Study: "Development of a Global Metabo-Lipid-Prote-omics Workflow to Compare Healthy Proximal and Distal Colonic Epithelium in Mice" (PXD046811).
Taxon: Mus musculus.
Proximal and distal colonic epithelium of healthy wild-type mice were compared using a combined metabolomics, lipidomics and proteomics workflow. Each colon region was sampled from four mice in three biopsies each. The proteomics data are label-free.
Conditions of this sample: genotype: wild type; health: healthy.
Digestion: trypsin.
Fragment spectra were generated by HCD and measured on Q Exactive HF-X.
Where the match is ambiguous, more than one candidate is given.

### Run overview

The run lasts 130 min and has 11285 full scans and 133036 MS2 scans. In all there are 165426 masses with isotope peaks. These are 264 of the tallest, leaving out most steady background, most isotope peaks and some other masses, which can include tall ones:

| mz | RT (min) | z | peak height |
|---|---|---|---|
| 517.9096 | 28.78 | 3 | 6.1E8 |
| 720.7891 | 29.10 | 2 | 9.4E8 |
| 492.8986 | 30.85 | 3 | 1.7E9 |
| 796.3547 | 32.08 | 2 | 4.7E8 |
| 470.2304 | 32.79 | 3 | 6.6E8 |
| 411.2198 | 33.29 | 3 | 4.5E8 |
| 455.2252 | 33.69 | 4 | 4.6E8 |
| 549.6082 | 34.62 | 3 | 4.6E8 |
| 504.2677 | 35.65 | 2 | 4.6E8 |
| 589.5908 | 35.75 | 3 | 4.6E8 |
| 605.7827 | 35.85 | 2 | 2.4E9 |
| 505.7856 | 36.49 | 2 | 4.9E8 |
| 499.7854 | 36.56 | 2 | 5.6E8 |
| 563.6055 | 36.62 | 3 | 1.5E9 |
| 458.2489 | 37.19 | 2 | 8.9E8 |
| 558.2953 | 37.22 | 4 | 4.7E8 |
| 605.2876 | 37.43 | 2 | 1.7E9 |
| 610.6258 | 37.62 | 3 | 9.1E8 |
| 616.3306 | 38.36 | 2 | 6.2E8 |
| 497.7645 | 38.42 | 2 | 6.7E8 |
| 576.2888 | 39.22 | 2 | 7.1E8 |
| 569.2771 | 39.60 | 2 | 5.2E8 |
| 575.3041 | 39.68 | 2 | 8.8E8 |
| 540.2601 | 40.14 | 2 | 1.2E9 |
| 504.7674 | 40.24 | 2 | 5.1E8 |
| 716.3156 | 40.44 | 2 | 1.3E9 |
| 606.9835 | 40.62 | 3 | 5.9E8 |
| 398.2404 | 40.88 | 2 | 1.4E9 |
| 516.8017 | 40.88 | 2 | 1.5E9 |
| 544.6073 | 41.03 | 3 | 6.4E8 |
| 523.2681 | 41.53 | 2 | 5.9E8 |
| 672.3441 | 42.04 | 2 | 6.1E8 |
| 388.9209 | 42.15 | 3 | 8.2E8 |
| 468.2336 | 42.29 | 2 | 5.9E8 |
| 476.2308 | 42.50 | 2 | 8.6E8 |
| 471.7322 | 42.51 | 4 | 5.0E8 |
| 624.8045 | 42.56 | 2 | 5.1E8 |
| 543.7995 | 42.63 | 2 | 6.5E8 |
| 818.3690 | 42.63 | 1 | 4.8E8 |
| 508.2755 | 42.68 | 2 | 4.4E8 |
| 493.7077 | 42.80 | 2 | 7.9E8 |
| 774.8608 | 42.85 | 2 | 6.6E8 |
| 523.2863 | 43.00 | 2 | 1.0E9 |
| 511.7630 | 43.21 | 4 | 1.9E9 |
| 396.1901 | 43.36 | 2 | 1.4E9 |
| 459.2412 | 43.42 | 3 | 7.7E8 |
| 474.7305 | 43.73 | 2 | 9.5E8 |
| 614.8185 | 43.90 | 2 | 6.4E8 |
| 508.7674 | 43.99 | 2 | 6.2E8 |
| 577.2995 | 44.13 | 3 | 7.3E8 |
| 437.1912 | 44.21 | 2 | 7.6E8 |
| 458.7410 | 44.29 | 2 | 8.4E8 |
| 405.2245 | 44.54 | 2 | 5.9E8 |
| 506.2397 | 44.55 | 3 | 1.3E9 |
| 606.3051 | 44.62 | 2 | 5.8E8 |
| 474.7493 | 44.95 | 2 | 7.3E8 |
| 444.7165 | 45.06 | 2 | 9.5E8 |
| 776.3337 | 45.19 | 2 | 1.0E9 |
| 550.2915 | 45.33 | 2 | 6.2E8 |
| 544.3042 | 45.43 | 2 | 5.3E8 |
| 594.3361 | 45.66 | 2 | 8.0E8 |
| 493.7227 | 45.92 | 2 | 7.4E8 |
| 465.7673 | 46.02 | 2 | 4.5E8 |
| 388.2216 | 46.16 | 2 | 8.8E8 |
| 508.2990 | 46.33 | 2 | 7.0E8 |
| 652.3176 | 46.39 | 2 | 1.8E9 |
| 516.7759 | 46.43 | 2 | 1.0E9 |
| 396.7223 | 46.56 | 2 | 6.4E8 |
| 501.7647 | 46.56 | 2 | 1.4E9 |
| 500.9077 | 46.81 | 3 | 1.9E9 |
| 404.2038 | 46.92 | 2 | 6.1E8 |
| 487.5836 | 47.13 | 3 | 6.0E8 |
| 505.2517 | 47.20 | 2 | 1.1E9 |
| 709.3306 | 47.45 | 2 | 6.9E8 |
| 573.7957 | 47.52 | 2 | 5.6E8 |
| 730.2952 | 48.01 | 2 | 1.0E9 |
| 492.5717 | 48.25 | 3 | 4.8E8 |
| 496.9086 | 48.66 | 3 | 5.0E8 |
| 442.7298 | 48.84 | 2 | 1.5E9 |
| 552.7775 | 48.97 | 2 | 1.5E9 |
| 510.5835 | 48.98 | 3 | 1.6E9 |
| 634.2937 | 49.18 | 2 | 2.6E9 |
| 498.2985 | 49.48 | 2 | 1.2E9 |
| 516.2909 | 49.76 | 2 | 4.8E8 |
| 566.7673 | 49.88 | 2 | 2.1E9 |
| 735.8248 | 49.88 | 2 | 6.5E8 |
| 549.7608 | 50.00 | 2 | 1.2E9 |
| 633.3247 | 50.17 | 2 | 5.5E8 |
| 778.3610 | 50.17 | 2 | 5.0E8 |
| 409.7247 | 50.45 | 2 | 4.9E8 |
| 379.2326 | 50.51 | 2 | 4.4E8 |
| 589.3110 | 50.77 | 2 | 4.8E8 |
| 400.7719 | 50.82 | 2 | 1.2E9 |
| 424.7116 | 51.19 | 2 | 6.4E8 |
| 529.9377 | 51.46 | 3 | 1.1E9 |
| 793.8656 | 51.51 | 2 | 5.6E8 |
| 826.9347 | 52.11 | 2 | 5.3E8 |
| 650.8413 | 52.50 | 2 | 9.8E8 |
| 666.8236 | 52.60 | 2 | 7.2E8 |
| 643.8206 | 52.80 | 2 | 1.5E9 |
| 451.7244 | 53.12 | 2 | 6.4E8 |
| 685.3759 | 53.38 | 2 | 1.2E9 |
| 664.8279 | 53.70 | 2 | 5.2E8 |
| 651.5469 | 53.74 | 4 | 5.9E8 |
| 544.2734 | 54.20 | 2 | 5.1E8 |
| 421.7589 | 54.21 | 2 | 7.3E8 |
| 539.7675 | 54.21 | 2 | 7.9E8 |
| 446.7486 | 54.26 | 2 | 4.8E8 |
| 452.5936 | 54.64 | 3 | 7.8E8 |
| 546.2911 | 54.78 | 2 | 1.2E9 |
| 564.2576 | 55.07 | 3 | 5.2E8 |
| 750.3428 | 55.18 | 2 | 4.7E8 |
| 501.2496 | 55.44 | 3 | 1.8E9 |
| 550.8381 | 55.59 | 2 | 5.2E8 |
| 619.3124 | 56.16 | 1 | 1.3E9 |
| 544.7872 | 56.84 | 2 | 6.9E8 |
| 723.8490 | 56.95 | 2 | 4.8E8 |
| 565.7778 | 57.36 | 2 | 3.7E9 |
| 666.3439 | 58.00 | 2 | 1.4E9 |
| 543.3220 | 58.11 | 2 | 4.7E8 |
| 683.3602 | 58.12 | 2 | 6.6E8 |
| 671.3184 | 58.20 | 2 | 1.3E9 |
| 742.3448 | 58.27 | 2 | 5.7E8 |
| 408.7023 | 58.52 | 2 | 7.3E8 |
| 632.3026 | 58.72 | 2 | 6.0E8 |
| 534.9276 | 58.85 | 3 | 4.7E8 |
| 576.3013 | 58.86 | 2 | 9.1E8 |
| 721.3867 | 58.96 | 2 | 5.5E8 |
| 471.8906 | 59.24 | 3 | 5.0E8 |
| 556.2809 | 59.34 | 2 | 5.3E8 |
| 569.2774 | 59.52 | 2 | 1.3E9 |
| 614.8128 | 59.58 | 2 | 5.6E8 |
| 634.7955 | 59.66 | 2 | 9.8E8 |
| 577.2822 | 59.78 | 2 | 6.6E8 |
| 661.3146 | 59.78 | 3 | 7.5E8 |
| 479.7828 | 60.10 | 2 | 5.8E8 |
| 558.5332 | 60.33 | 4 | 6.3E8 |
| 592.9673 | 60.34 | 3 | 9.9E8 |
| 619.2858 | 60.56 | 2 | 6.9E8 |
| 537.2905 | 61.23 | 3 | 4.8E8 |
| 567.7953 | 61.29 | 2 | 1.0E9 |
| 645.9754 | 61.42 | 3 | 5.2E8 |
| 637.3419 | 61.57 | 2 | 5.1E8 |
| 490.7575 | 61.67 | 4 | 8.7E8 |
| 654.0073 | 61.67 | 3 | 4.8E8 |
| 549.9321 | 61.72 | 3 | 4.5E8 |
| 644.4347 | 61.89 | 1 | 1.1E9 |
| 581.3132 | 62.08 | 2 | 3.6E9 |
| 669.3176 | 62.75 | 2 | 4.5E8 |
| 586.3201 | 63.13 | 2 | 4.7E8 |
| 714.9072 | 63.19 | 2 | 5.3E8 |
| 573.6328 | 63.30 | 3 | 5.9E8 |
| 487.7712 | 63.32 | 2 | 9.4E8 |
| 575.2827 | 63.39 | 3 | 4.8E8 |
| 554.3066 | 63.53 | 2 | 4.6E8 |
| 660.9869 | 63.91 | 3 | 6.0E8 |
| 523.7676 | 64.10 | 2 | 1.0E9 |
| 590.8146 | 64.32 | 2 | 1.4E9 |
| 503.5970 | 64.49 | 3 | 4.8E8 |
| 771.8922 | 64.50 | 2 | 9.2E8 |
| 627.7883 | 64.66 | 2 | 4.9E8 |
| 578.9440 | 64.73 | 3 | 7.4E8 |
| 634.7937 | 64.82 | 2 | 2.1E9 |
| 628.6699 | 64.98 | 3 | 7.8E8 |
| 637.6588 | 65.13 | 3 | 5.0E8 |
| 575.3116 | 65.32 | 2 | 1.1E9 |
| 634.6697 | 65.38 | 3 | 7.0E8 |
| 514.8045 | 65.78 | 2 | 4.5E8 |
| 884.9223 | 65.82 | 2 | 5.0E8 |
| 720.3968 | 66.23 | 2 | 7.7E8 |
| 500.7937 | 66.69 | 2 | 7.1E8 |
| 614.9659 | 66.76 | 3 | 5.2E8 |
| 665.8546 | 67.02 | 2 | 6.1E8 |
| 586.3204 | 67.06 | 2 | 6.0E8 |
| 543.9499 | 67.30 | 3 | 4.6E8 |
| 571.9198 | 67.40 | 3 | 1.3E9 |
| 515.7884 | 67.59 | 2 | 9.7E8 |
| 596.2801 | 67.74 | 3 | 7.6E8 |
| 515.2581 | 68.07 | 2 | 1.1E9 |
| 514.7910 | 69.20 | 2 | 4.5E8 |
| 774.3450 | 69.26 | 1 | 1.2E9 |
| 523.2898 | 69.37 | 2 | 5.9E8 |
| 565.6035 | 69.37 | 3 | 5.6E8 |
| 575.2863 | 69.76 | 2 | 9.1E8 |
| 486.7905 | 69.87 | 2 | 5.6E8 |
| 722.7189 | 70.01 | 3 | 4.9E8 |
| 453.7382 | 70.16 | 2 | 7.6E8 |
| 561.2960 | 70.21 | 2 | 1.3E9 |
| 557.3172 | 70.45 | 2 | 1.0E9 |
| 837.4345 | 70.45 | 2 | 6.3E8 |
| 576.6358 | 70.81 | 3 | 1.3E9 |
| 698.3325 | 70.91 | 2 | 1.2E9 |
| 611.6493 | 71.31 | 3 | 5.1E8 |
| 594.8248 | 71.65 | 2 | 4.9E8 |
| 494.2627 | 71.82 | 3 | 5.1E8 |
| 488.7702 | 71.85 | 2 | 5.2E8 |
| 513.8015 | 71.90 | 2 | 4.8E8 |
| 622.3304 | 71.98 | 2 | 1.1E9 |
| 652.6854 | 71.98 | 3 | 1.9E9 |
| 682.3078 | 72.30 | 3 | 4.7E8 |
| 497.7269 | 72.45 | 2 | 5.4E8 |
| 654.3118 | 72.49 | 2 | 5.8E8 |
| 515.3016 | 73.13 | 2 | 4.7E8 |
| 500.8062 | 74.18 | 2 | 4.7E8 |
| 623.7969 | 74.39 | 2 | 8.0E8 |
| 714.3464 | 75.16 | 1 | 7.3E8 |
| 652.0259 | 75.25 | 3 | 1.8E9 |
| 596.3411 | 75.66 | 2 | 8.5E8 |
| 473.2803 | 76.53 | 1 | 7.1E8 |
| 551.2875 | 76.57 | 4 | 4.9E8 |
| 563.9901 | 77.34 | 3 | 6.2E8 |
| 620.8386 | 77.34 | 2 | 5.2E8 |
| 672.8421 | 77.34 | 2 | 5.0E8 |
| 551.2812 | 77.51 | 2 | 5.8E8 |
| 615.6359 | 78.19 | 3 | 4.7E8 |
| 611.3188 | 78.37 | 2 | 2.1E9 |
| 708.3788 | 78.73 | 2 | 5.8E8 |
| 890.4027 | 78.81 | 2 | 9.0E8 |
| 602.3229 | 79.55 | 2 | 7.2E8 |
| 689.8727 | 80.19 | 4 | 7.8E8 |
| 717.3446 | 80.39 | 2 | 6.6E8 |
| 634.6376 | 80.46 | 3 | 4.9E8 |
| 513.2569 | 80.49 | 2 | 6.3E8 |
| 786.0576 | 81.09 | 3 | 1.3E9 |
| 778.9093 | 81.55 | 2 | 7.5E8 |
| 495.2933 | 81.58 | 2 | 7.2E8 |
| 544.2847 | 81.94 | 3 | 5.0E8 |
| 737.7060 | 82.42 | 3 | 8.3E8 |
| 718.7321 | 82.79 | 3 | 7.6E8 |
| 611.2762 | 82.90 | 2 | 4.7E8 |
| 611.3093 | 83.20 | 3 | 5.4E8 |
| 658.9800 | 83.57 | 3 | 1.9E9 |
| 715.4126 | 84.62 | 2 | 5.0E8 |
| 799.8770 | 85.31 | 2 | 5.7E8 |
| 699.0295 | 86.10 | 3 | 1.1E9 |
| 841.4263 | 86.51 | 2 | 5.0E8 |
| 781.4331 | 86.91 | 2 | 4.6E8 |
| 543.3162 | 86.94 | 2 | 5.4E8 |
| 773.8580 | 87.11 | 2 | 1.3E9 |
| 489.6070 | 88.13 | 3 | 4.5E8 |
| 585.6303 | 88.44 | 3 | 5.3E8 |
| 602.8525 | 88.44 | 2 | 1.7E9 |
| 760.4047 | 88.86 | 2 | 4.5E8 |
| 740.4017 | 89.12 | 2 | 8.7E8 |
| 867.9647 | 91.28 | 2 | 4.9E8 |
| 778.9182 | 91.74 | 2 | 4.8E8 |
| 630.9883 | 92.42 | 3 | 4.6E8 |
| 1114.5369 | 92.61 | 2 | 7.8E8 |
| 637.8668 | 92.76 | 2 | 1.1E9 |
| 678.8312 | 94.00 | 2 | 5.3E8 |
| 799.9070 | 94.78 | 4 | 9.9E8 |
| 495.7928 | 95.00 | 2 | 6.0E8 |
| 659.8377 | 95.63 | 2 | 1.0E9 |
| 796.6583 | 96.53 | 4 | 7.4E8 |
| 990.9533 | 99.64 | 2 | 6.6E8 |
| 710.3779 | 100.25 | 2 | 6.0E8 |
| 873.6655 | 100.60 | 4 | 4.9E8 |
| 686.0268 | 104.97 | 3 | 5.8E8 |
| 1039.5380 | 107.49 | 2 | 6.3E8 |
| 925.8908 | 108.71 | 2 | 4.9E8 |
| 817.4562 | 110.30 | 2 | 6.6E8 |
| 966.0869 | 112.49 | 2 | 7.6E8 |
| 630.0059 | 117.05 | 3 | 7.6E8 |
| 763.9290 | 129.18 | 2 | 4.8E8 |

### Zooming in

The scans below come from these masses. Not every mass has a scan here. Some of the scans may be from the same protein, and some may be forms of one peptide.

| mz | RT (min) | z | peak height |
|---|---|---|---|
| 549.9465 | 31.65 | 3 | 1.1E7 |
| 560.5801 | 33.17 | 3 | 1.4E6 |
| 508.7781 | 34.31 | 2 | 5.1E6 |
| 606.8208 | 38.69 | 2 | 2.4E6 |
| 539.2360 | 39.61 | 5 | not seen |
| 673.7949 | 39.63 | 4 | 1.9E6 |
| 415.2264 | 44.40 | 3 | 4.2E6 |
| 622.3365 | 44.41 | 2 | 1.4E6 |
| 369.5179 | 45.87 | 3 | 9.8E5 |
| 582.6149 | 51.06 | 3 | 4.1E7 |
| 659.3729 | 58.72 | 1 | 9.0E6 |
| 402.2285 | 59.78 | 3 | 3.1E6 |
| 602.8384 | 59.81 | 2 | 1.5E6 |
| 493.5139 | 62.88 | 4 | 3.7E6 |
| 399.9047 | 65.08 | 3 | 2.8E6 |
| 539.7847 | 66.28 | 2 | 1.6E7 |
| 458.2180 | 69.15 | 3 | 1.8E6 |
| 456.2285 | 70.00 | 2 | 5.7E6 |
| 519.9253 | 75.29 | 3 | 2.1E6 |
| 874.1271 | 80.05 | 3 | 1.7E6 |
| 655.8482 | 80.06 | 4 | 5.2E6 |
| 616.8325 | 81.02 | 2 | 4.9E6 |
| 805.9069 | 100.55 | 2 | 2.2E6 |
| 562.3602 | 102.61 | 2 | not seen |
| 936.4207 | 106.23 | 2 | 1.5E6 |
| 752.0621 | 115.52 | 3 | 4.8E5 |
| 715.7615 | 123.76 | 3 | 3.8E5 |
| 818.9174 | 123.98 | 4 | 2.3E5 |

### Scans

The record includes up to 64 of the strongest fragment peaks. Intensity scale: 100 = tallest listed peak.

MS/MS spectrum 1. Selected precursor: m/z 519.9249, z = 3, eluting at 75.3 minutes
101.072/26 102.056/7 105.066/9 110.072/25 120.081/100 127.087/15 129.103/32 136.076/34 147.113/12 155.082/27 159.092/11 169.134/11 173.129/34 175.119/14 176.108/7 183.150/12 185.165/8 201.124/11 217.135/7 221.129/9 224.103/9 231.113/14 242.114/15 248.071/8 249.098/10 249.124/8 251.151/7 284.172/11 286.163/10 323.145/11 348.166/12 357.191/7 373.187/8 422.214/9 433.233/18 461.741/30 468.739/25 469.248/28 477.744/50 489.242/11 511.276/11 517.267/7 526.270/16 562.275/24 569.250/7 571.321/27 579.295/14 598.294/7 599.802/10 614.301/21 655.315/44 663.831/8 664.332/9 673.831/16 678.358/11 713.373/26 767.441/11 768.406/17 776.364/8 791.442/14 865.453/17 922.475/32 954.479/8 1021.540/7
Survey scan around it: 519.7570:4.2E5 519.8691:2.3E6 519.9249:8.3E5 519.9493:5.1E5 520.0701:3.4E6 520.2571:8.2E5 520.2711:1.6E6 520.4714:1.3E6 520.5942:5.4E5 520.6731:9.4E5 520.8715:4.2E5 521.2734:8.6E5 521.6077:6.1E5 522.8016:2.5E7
Proposed peptide: HNVMSLNSINWSR - 0.90
Fragment assignments:
imm(H): 110.072
y4: 562.275
y1: 175.119
imm(W): 159.092
b6-H2O: 664.332
y6-NH3++: 373.187
b5: 569.250
Another precursor seems to contribute: YKGQHVPGSPFQFTVGPLGEGGAHK, 5+, precursor 519.87. Ions: y1 147.113, y2 284.172, y6 598.294, b5 614.301, y7 655.315, b6 713.373, y9 865.453, y10 922.475, b9 954.479, y11 1021.540

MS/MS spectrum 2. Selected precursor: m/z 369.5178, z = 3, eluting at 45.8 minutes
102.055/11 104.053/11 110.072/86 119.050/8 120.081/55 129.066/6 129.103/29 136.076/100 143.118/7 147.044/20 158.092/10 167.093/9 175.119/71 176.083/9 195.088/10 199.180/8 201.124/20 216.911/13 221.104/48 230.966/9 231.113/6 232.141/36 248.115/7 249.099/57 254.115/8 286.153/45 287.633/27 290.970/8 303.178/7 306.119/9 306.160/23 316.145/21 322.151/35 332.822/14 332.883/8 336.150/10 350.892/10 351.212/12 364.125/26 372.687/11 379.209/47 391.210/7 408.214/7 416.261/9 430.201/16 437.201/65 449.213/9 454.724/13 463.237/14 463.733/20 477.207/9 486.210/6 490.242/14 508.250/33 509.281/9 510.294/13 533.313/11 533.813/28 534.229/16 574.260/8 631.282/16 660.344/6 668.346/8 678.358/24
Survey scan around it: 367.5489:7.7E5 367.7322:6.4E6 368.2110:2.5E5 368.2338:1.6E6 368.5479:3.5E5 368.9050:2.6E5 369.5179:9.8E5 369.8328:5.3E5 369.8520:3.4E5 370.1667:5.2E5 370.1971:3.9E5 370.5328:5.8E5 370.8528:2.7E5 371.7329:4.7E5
Proposed peptide: YQHGLEFGR - 0.99
Fragment assignments:
imm(Y): 136.076
imm(H): 110.072
y1: 175.119
imm(F): 120.081
y3: 379.209
y2: 232.141
y4: 508.250
y6: 678.358
y8-NH3++: 463.733
y4-H2O: 490.242
y8-H2O++: 463.237
imm(E): 102.055
y1-NH3: 158.092
y7++: 408.214
y6-H2O: 660.344
b4: 486.210

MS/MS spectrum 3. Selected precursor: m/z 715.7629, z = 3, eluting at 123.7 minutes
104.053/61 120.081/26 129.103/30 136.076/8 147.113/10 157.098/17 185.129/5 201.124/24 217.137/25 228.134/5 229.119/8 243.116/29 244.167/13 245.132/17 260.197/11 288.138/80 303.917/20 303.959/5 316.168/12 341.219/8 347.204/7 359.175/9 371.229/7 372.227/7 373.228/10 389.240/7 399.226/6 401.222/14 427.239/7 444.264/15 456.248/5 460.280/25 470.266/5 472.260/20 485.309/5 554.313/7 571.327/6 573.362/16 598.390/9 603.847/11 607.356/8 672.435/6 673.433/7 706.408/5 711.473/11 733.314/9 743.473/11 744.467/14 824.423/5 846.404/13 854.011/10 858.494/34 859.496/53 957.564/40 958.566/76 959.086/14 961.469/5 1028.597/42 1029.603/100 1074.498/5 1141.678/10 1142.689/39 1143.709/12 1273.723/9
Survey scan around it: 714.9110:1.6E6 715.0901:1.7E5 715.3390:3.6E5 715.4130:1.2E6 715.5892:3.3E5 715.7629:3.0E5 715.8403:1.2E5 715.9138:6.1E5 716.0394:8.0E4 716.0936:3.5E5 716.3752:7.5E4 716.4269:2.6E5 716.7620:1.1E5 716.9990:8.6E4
Proposed peptide: DIPLLDRDNIGLVLLLQPK - 0.90
Fragment assignments:
y1-H2O: 129.103
a2: 201.124
y17++: 959.086
y2: 244.167
y6: 711.473
y1: 147.113
y15++: 854.011
y5: 598.390
b2: 229.119
y3: 372.227
y4: 485.309

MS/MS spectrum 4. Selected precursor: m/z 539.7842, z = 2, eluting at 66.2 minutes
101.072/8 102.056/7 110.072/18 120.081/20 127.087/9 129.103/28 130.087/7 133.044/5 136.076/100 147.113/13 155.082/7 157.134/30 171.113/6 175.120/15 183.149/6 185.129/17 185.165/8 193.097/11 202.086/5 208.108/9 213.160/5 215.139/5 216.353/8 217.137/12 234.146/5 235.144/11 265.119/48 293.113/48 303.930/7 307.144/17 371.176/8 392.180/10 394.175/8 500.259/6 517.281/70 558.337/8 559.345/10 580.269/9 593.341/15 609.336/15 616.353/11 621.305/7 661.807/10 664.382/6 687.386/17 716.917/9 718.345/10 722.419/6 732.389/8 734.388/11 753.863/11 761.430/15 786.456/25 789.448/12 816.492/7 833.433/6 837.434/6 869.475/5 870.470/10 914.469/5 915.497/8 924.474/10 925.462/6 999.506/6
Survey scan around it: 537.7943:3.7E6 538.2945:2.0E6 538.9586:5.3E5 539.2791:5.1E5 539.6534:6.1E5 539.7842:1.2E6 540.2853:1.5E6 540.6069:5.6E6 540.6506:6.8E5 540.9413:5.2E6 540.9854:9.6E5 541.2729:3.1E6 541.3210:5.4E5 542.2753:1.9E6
Proposed peptide: YEVAVPLC(+57.02)K - 0.99
Fragment assignments:
imm(Y): 136.076
y4: 517.281
a2: 265.119
b2: 293.113
y1-H2O: 129.103
y7: 786.456
y6: 687.386
y2: 307.144
y1: 147.113
y5: 616.353
b3: 392.180
int(PLC(+57.02)): 371.176
y8: 915.497
imm(E): 102.056
y1-NH3: 130.087
int(VA): 171.113
y4-NH3: 500.259
imm(C(cam)): 133.044
Another precursor seems to contribute: IALYC(+57.02)HQLNIC(+57.02)SK, 3+, precursor 540.61. Ions: b2 185.129, y2 234.146, y3 394.175, b5 621.305, y6 734.388, b8 999.506

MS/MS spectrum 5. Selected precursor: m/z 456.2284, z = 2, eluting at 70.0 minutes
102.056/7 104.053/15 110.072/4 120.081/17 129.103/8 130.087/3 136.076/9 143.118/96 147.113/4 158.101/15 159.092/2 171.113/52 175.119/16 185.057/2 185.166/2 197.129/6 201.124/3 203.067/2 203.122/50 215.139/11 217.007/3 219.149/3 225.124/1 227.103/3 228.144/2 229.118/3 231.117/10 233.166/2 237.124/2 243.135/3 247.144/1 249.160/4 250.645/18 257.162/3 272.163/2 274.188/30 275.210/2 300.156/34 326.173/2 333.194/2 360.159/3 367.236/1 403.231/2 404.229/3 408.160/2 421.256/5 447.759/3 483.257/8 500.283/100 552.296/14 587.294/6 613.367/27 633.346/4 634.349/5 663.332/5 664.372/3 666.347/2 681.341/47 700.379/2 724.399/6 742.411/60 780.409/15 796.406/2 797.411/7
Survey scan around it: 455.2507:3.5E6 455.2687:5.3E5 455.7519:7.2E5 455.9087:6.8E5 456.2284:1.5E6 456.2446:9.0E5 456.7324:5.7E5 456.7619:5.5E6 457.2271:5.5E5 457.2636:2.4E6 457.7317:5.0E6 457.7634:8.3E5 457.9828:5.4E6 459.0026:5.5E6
Proposed peptide: MVEMFVR - 0.99
Fragment assignments:
a2: 203.122
y5: 681.341
y2: 274.188
imm(F): 120.081
y1: 175.119
imm(M): 104.053
y6: 780.409
y4: 552.296
b2: 231.117
imm(E): 102.056
y3: 421.256
y5-H2O: 663.332
y2-NH3: 257.162
y3-NH3: 404.229
b3: 360.159
int(EMF): 408.160

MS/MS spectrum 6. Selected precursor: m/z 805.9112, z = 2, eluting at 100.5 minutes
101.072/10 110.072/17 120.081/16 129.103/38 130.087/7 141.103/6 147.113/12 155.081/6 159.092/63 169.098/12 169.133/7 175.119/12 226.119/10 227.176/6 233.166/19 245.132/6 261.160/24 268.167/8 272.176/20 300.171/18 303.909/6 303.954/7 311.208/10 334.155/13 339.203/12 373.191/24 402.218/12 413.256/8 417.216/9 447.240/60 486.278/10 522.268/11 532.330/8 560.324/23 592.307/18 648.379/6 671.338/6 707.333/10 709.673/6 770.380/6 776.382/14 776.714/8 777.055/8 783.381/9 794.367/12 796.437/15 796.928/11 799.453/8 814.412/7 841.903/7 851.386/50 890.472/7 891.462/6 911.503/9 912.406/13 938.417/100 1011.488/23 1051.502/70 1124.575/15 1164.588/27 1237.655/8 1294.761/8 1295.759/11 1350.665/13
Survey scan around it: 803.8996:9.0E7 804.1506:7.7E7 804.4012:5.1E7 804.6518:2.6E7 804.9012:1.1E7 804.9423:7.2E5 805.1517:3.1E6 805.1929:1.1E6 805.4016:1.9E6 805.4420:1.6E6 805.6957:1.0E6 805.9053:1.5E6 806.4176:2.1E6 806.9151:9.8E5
Proposed peptide: IFWLLSGSDSQTTR - 0.99
Fragment assignments:
y9: 938.417
y10: 1051.502
imm(W): 159.092
b3: 447.240
y8: 851.386
y11: 1164.588
b2: 261.160
b4: 560.324
int(WL-CO): 272.176
a2: 233.166
int(WL): 300.171
y5: 592.307
imm(F): 120.081
y12: 1350.665
int(FW): 334.155
y1: 175.119
y7: 794.367
imm(Q): 101.072
y6: 707.333
a4: 532.330
b7-H2O: 799.453
int(WLL): 413.256
int(LL): 227.176

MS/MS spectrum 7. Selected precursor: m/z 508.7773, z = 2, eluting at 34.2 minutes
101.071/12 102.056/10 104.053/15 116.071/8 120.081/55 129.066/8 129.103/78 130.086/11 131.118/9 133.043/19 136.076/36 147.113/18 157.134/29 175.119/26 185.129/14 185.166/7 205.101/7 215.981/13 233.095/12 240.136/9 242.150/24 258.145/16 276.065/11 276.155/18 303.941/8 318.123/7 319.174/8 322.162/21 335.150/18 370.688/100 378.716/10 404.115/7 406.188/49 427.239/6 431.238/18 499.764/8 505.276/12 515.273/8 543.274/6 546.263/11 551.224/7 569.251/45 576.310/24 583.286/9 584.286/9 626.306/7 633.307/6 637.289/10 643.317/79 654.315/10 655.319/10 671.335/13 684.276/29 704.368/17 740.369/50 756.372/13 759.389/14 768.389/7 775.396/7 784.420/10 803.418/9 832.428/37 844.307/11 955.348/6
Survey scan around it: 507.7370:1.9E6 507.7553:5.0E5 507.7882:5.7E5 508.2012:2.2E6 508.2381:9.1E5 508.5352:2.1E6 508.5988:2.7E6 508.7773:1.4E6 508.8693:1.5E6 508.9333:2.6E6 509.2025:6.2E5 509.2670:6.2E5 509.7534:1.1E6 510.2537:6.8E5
Proposed peptide: ALGAQASVGSR - 0.99
Fragment assignments:
y9: 832.428
a2: 157.134
y1: 175.119
b3: 242.150
y6: 576.310
y7: 704.368
b2: 185.129
y5: 505.276
imm(Q): 101.071
y3: 319.174
Another precursor seems to contribute: FKC(+57.02)DQC(+57.02)DYAC(+57.02)R, 3+, precursor 508.20. Ions: y2 335.150, y3 406.188, y4 569.251, y5 684.276, y6 844.307

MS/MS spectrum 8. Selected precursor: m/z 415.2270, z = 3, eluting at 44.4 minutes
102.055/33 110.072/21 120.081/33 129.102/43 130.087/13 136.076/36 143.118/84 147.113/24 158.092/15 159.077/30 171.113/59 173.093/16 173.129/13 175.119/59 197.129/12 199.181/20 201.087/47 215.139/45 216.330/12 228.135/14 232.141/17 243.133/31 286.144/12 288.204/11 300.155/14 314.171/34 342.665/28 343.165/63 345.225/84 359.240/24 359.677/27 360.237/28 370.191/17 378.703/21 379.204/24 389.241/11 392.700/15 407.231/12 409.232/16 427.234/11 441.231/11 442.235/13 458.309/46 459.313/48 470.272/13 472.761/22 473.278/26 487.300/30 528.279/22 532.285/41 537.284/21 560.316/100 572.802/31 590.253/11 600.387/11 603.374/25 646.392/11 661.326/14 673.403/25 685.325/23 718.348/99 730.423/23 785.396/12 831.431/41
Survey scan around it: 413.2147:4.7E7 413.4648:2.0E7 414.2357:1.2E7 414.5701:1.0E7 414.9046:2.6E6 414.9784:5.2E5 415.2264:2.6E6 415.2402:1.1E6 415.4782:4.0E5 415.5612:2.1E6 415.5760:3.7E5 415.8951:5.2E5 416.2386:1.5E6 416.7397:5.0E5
Proposed peptide: VAELLGEGDGRK - 0.99
Fragment assignments:
y7: 718.348
a2: 143.118
b2: 171.113
y1-H2O: 129.102
y8: 831.431
y5: 532.285
int(AEL): 314.171
imm(E): 102.055
y11++: 572.802
y3: 360.237
y7++: 359.677
y1: 147.113
y10-H2O++: 528.279
y9++: 472.761
y10++: 537.284
b3: 300.155
y6: 661.326
y1-NH3: 130.087

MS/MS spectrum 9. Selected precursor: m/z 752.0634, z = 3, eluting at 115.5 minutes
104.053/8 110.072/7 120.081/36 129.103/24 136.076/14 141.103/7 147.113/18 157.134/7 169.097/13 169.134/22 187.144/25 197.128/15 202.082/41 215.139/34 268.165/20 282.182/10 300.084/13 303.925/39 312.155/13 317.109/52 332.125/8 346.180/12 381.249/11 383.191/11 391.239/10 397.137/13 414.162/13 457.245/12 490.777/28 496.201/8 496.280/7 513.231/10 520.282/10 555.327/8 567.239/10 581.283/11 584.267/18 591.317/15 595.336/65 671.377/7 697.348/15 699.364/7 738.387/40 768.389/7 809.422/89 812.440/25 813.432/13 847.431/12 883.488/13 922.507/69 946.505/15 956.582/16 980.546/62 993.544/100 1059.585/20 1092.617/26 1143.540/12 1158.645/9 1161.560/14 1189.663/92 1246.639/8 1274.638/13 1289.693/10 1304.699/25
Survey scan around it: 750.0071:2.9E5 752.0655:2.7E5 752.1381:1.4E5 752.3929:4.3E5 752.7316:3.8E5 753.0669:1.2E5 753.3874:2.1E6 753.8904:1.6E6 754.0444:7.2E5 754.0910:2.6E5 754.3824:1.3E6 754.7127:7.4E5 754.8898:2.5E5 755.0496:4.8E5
Proposed peptide: LRIGDQEFDSLPALLEFYK - 0.90
Fragment assignments:
y8: 980.546
imm(F): 120.081
y8++: 490.777
y1-H2O: 129.103
y1: 147.113
imm(Y): 136.076
b10: 1161.560
y7: 883.488
b11: 1274.638
y3: 457.245
b10-H2O: 1143.540
b10++: 581.283
b5: 555.327
a11: 1246.639
y5: 699.364

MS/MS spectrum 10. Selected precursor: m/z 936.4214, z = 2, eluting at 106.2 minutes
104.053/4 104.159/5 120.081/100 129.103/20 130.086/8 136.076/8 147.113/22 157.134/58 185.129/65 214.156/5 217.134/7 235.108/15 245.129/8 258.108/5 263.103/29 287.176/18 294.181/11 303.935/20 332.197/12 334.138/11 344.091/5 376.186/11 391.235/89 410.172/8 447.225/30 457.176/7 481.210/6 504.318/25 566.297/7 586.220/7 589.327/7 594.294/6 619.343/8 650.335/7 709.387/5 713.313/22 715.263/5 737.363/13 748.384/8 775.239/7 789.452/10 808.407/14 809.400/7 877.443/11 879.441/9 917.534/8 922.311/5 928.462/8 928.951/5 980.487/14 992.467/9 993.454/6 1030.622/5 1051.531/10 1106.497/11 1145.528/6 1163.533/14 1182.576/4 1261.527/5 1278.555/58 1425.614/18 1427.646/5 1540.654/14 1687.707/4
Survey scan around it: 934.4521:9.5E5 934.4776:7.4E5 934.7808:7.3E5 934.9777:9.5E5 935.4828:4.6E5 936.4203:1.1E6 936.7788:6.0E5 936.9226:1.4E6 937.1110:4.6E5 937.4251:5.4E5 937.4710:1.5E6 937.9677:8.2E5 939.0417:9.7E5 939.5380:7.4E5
Proposed peptide: ALFDFN(+0.98)GNDEEDLPFK - 0.99
Fragment assignments:
imm(F): 120.081
y3: 391.235
b2: 185.129
y11: 1278.555
a2: 157.134
b4: 447.225
int(FD): 263.103
y4: 504.318
y12++: 713.313
y1: 147.113
y1-H2O: 129.103
y12: 1425.614
int(FD-CO): 235.108
y13: 1540.654
y10: 1163.533
b3: 332.197
int(LFD): 376.186
y7: 877.443
y2: 294.181
y9: 1106.497
y8: 992.467
y5: 619.343
int(PF): 245.129
int(FDF): 410.172
y6: 748.384
y1-NH3: 130.086
a5: 566.297
int(PF-CO): 217.134
b5: 594.294
y10-H2O: 1145.528
y11-NH3: 1261.527
y14: 1687.707

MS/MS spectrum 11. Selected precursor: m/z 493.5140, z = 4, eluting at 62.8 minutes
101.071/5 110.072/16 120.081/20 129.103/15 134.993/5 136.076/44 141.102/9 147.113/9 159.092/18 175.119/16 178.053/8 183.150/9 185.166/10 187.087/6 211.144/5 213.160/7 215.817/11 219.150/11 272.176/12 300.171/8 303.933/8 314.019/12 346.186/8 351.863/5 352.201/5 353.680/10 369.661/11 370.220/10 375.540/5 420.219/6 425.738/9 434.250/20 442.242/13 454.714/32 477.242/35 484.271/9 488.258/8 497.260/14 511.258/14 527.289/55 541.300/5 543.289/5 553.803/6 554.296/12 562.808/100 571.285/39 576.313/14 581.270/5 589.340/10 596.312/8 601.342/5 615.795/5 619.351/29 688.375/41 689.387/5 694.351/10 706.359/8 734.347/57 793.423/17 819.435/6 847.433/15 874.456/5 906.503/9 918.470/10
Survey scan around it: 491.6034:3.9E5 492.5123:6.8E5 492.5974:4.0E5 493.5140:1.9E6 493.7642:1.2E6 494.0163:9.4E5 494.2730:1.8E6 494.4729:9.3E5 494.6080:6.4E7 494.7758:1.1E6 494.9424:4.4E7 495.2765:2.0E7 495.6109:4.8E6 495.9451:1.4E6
Proposed peptide: ARVDEYLAWQHTGLRR - 0.99
Fragment assignments:
y9++: 562.808
b6: 734.347
y8++: 527.289
imm(Y): 136.076
b5: 571.285
y10++: 619.351
y7++: 434.250
imm(W): 159.092
imm(H): 110.072
y1: 175.119
b7: 847.433
b4: 442.242
y9-NH3++: 554.296
y6++: 370.220
b8: 918.470
y7-NH3++: 425.738
y9-H2O++: 553.803
a7: 819.435
y9+++: 375.540
a5: 543.289
imm(Q): 101.071
y8+++ isotope: 352.201
y8+++: 351.863

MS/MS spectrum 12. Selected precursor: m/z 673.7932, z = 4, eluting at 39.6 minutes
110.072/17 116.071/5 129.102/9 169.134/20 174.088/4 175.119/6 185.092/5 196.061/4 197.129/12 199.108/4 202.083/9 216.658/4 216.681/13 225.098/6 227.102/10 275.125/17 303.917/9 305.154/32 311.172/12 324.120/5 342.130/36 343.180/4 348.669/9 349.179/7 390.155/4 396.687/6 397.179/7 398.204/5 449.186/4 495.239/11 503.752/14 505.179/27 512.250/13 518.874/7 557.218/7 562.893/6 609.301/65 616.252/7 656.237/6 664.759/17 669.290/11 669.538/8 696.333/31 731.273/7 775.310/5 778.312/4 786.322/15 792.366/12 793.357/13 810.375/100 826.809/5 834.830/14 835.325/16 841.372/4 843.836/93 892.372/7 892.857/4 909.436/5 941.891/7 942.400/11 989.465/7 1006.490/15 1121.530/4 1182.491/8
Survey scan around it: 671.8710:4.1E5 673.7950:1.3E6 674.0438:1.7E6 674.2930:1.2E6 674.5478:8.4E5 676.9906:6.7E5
Proposed peptide: HHDDPEKEQDNPEDPVNSPYSSR - 0.99
Fragment assignments:
y7: 810.375
b14++: 843.836
y5: 609.301
int(DPE): 342.130
y5++: 305.154
y6: 696.333
b4: 505.179
int(PV-CO): 169.134
b11-NH3++: 664.759
imm(H): 110.072
b2: 275.125
b14-NH3++: 835.325
b13++: 786.322
y9: 1006.490
y9++: 503.752
b14-H2O++: 834.830
y7-NH3: 793.357
y4: 512.250
y7-H2O: 792.366
int(PV): 197.129
int(PVN): 311.172
b16++ isotope: 942.400
precursor-H2O++++: 669.290
y9-NH3++: 495.239
int(PE): 227.102
y6++: 348.669
int(NS): 202.083
precursor-NH3++++: 669.538
y3: 349.179
b10++: 616.252
b15++: 892.372
y7-NH3++: 397.179
b6: 731.273
y9-NH3: 989.465
b16++: 941.891
b14+++: 562.893
y7-H2O++: 396.687
y1: 175.119
int(PVNS): 398.204
y8: 909.436
int(DPE-H2O): 324.120
int(SP): 185.092
b3: 390.155
int(NS-CO): 174.088
y10: 1121.530
int(PE-CO): 199.108
b11+++: 449.186

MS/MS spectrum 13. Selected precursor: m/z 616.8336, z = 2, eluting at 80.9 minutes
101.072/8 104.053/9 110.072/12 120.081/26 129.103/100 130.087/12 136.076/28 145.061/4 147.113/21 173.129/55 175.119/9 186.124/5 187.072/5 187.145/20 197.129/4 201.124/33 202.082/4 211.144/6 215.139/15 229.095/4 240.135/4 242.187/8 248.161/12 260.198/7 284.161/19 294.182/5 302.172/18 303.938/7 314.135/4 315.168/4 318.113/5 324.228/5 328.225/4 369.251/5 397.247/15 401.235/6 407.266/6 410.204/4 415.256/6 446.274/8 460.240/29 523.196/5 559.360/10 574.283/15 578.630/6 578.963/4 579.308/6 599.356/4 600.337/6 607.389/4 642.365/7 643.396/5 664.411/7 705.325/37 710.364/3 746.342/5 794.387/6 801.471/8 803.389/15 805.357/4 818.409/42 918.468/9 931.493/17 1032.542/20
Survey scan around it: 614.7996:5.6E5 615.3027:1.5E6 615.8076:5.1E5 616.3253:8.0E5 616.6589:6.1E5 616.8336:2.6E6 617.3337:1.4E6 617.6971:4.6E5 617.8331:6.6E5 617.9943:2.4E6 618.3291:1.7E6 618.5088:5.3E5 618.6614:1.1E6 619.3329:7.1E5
Proposed peptide: SLTLLMNPDTK - 0.99
Fragment assignments:
y1-H2O: 129.103
a2: 173.129
y7: 818.409
y6: 705.325
b2: 201.124
y4: 460.240
y1: 147.113
int(LT-CO): 187.145
y9: 1032.542
b3-H2O: 284.161
b3: 302.172
y8: 931.493
int(LT): 215.139
b4-H2O: 397.247
y5: 574.283
y2: 248.161
y1-NH3: 130.087
imm(M): 104.053
b4: 415.256
int(LTL): 328.225
int(LT-H2O): 197.129
int(PDT): 314.135

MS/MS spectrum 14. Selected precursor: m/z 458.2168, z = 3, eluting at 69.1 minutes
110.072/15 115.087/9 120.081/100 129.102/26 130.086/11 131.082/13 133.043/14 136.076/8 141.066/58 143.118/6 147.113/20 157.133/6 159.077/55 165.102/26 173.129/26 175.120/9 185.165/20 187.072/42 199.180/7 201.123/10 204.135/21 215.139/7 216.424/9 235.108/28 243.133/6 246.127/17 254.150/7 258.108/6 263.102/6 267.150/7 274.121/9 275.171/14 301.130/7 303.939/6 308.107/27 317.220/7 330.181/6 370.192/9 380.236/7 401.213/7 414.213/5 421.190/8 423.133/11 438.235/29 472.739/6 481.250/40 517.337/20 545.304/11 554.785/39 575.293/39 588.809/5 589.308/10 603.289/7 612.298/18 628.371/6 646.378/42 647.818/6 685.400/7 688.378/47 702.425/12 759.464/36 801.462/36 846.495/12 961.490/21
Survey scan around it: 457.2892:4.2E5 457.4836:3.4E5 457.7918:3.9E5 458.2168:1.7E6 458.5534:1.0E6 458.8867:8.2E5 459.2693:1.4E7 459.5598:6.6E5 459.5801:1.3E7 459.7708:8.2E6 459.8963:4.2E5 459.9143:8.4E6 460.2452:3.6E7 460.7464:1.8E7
Proposed peptide: not identified

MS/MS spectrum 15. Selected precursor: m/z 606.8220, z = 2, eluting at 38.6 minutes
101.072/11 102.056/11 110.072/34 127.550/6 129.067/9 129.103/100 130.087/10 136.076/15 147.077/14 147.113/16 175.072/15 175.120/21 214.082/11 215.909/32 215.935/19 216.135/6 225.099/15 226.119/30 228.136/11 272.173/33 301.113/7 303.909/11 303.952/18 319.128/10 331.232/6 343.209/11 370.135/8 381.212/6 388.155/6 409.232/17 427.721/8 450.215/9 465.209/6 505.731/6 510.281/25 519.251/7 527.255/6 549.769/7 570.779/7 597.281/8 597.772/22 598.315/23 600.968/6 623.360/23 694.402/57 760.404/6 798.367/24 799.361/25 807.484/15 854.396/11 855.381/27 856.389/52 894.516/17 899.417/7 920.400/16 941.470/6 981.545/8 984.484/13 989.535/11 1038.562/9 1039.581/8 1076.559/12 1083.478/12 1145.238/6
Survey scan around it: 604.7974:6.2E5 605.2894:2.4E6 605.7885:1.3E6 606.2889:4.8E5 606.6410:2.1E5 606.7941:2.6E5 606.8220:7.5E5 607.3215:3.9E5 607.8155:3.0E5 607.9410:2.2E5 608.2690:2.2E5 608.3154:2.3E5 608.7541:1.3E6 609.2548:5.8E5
Proposed peptide: SSGSSLALTHPR - 0.99
Fragment assignments:
y6: 694.402
imm(H): 110.072
y2: 272.173
y4: 510.281
precursor-NH3++: 598.315
y5: 623.360
y1: 175.120
y3: 409.232
y8: 894.516
y7: 807.484
b2: 175.072
a2: 147.077
b3-H2O: 214.082
b4: 319.128
y10: 1038.562
y9: 981.545
b6: 519.251
b4-H2O: 301.113
b10: 941.470

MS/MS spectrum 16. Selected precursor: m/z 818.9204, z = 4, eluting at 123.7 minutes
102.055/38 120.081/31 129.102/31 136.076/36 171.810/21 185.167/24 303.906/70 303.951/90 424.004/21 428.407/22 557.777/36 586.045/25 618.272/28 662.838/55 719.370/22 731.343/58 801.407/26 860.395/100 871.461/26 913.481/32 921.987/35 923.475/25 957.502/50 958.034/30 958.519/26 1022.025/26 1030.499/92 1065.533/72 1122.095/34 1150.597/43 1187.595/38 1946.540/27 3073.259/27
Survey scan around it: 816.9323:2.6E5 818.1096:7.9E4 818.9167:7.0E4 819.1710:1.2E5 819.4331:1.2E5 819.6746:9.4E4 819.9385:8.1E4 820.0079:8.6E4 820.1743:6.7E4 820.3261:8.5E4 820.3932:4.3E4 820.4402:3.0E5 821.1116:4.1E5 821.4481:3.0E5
Proposed peptide: RSMENIELGLSEAQVMLALASHLSTVESEK - 0.90
Fragment assignments:
b7: 860.395
b9: 1030.499
y20++: 1065.533
b6: 731.343
y18++: 957.502
y22++: 1150.597
y11: 1187.595
imm(E): 102.055
y17++: 921.987
y21++: 1122.095
y17-NH3++: 913.481
y1-H2O: 129.102
b5: 618.272
y19++: 1022.025

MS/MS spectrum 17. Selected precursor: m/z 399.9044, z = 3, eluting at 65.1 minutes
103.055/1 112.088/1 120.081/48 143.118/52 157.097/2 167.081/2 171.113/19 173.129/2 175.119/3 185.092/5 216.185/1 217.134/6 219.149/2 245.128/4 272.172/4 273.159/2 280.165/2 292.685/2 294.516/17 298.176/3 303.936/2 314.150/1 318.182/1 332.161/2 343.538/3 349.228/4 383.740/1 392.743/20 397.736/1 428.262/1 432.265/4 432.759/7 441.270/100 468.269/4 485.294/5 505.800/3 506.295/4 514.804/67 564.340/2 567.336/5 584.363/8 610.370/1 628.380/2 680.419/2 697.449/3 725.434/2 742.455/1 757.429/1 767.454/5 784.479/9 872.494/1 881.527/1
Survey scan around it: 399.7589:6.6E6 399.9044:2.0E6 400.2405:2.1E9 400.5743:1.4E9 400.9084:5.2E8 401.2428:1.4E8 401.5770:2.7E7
Proposed peptide: VQQSVARRPR with an M+1 precursor - 0.30
Fragment assignments:
y4: 584.363
y4-NH3: 567.336
y8++: 485.294
y2: 272.172
y1: 175.119
y4++: 292.685
imm(R-NH3): 112.088

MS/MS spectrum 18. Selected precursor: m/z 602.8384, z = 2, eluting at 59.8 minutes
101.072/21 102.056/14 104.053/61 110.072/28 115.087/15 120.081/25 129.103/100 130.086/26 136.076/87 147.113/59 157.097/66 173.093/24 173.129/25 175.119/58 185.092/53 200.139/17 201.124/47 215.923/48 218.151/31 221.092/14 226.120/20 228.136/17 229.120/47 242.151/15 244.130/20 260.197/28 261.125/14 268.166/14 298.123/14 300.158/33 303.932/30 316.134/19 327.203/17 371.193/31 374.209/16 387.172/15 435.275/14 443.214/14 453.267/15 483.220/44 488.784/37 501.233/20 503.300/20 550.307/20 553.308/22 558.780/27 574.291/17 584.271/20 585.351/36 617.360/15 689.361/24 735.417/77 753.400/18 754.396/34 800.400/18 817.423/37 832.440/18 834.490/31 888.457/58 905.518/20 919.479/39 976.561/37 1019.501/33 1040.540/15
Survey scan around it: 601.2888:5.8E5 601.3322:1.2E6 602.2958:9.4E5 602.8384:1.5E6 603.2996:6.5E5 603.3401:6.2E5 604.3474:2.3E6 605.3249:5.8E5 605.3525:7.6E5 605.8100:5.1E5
Proposed peptide: VEAAVGKDLFR - 0.99
Fragment assignments:
y6: 735.417
y1: 175.119
a2: 201.124
b2: 229.120
y9++: 488.784
y9: 976.561
b3: 300.158
y7: 834.490
b4: 371.193
imm(F): 120.081
y10++: 553.308
y4: 550.307
y8: 905.518
int(AVG): 228.136
y8++: 453.267
int(AAV): 242.151
y3: 435.275
imm(E): 102.056

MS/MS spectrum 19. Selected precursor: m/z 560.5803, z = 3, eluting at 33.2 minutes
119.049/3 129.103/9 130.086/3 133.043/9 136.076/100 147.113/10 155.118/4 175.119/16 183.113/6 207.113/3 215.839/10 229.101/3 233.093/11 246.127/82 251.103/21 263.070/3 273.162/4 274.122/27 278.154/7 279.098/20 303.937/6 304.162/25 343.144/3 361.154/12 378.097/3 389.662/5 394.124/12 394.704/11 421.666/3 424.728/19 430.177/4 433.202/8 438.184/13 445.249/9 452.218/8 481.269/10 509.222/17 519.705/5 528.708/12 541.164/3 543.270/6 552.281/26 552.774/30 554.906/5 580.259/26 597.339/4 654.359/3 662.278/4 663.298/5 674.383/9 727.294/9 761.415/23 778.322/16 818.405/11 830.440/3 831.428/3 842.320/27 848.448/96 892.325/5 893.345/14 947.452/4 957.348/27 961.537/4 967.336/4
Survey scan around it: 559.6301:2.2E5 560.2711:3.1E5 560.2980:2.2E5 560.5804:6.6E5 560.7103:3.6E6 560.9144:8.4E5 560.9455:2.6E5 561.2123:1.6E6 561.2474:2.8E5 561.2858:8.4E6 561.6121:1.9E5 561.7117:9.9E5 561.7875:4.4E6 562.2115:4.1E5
Proposed peptide: RC(+57.02)VMDDDNEVRDR - 0.90
Fragment assignments:
y1: 175.119
y6++: 394.704
imm(C(cam)): 133.043
y7++: 452.218
precursor-NH3+++: 554.906
b7: 892.325
y4++: 273.162
b5: 662.278
Another precursor seems to contribute: YDDM(+15.99)AAC(+57.02)MK, 2+, precursor 560.71. Ions: y1 147.113, y2 278.154, b2 279.098, b3 394.124, y3 438.184, y4 509.222, b4 541.164, y5 580.259, y6 727.294, y7 842.320, y8 957.348

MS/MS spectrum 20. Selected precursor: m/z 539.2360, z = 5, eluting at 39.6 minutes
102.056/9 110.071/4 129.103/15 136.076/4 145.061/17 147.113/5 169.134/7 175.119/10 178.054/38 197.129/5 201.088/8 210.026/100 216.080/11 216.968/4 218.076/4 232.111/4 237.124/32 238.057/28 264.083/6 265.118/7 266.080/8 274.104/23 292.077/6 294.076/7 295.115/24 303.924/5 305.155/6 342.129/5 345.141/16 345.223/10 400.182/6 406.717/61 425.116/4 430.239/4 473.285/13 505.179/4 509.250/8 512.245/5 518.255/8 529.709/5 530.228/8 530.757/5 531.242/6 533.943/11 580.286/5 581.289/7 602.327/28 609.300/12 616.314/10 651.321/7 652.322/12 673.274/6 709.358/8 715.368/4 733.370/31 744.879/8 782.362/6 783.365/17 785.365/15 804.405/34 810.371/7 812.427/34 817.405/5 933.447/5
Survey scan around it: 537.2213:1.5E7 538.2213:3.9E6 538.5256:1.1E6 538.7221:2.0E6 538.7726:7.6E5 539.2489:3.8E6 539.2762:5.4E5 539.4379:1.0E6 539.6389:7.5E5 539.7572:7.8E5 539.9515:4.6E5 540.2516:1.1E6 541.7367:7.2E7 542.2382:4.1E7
The same neutral mass as scan 12, in a different charge state and at about the same time. Shared peaks include that scan's b4, y1, y4, y5, y5++ and y7.
Proposed peptide: HHDDPEKEQDNPEDPVNSPYSSR - 0.90
Fragment assignments:
y5: 609.300
y1: 175.119
imm(E): 102.056
y7: 810.371
y5++: 305.155
b11++: 673.274
y4: 512.245
imm(H): 110.071
b4: 505.179
imm(Y): 136.076
Another precursor seems to contribute: SGEAMEQGLR, 2+, precursor 539.25. Ions: b2 145.061, b3 274.104, b4 345.141, y3 345.223, y4 473.285, y5 602.327, y6 733.370, y7 804.405, y8 933.447

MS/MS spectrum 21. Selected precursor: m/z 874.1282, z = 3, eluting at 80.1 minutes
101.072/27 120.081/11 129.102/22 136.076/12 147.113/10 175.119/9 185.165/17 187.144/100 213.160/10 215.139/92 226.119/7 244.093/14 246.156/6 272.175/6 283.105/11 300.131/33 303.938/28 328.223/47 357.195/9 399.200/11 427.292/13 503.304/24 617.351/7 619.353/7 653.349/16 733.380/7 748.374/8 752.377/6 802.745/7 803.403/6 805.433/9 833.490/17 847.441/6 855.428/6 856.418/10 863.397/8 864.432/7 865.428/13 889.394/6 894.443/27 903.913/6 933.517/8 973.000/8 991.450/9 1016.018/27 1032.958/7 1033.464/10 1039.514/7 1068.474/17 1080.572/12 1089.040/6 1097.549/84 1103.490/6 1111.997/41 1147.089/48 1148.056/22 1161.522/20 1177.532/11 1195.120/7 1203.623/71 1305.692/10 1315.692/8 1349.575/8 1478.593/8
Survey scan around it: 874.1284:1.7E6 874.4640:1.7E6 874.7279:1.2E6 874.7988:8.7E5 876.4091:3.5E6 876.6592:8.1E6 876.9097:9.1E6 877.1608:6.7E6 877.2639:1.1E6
Proposed peptide: TILVYSRPPC(+57.02)QPQFSLTEPMKK - 0.99
Fragment assignments:
a2: 187.144
b2: 215.139
y18++: 1097.549
y20++: 1203.623
y19++: 1147.089
b3: 328.223
y15++: 894.443
y17++: 1016.018
imm(Q): 101.072
y4: 503.304
y1-H2O: 129.102
b7: 833.490
int(LV-CO): 185.165
y11++: 653.349
b4: 427.292
y9: 1080.572
imm(Y): 136.076
imm(F): 120.081
y11: 1305.692
y1: 147.113
int(LV): 213.160
int(PMK): 357.195
b11: 1315.692
y8: 933.517
int(QP): 226.119
y20-NH3++: 1195.120
y18-NH3++: 1089.040

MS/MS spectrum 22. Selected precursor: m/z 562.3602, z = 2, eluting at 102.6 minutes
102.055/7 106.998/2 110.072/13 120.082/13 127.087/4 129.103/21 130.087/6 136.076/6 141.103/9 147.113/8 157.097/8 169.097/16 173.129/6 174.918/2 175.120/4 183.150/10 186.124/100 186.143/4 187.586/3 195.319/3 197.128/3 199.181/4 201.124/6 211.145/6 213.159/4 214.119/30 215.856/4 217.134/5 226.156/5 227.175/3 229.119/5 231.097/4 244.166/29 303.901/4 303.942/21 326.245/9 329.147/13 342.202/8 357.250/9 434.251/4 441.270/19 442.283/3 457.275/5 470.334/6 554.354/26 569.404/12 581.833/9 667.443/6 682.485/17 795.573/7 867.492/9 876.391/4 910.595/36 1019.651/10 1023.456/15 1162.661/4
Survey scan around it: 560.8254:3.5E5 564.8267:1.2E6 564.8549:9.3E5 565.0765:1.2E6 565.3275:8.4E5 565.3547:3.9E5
Proposed peptide: NVDIIVLLPK - 0.99
Fragment assignments:
a2: 186.124
y8: 910.595
b2: 214.119
y2: 244.166
y1-H2O: 129.103
int(VDII): 441.270
y6: 682.485
b3: 329.147
y5: 569.404
int(LP-CO): 183.150
y3: 357.250
int(IIV): 326.245
int(DII): 342.202
y1: 147.113
y7: 795.573
int(LP): 211.145
int(DI-CO): 201.124
y4: 470.334
y1-NH3: 130.087
int(DI): 229.119
y2-H2O: 226.156
int(IV): 213.159
int(II-CO): 199.181
int(II): 227.175

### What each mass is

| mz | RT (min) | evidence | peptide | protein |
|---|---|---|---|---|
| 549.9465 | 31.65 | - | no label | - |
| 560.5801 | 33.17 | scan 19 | RC(+57.02)VMDDDNEVRDR | Copg1 |
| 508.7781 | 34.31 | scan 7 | ALGAQASVGSR | Babam1 |
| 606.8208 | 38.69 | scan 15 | SSGSSLALTHPR | Slc37a2 |
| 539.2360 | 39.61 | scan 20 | HHDDPEKEQDNPEDPVNSPYSSR | Slc37a2 (or a close relative) |
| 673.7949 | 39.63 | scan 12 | HHDDPEKEQDNPEDPVNSPYSSR | Slc37a2 (or a close relative) |
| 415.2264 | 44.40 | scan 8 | VAELLGEGDGRK | Klc4 |
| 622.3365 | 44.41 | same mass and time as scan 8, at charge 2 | VAELLGEGDGRK | Klc4 |
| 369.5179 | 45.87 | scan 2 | YQHGLEFGR | Naa25 |
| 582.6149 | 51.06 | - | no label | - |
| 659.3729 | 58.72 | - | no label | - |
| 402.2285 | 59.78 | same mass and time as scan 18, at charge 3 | VEAAVGKDLFR | Gstt1 |
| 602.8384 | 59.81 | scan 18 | VEAAVGKDLFR | Gstt1 |
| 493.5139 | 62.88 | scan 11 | ARVDEYLAWQHTGLRR | Gstt1 |
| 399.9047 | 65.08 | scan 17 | VQQSVARRPR with an M+1 precursor (only a guess) | Plpbp, if the peptide is right |
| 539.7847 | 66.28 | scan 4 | YEVAVPLC(+57.02)K | Klc4 (or a close relative) |
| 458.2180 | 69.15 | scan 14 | no label | - |
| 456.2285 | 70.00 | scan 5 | MVEMFVR | Babam1 |
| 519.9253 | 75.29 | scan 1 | HNVMSLNSINWSR | Thnsl2 |
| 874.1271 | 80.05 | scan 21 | TILVYSRPPC(+57.02)QPQFSLTEPMKK | Babam1 |
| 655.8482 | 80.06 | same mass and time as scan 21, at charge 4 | TILVYSRPPC(+57.02)QPQFSLTEPMKK | Babam1 |
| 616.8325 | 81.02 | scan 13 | SLTLLMNPDTK | Cp |
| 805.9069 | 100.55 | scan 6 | IFWLLSGSDSQTTR | Thnsl2 |
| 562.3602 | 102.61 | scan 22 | NVDIIVLLPK | Thnsl2 |
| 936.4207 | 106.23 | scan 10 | ALFDFN(+0.98)GNDEEDLPFK | Crk |
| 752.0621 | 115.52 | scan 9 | LRIGDQEFDSLPALLEFYK | Crk |
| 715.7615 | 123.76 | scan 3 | DIPLLDRDNIGLVLLLQPK | Angel2 |
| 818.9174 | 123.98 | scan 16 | RSMENIELGLSEAQVMLALASHLSTVESEK | Klc4 |

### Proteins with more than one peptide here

- Scans 1, 6 and 22: 3 peptides of Threonine synthase-like 2 (Thnsl2, Q80W22). These scans cover residues 158-167, 215-227 and 325-338 of its 483 residues.
- Scans 4, 8 and 16: 3 peptides of Kinesin light chain 4 (Klc4, Q9DBS5). These scans cover residues 73-102, 227-235 and 506-517 of its 619 residues. 1 of the peptides could also come from a close relative.
- Scans 5, 7 and 21: 3 peptides of BRISC and BRCA1-A complex member 1 (Babam1, Q3UI43). These scans cover residues 42-52, 131-137 and 217-238 of its 333 residues.
- Scans 9 and 10: 2 peptides of Adapter molecule crk (Crk, Q64010). These scans cover residues 87-105 and 139-154 of its 304 residues.
- Scans 11 and 18: 2 peptides of Glutathione S-transferase theta-1 (Gstt1, Q64471). These scans cover residues 93-108 and 198-208 of its 240 residues.
- Scans 12, 15 and 20: 2 peptides of Isoform 2 of Glucose-6-phosphate exchanger SLC37A2 (Slc37a2, Q9WU81-2). These scans cover residues 243-265 and 495-506 of its 506 residues. 1 of the peptides could also come from a close relative.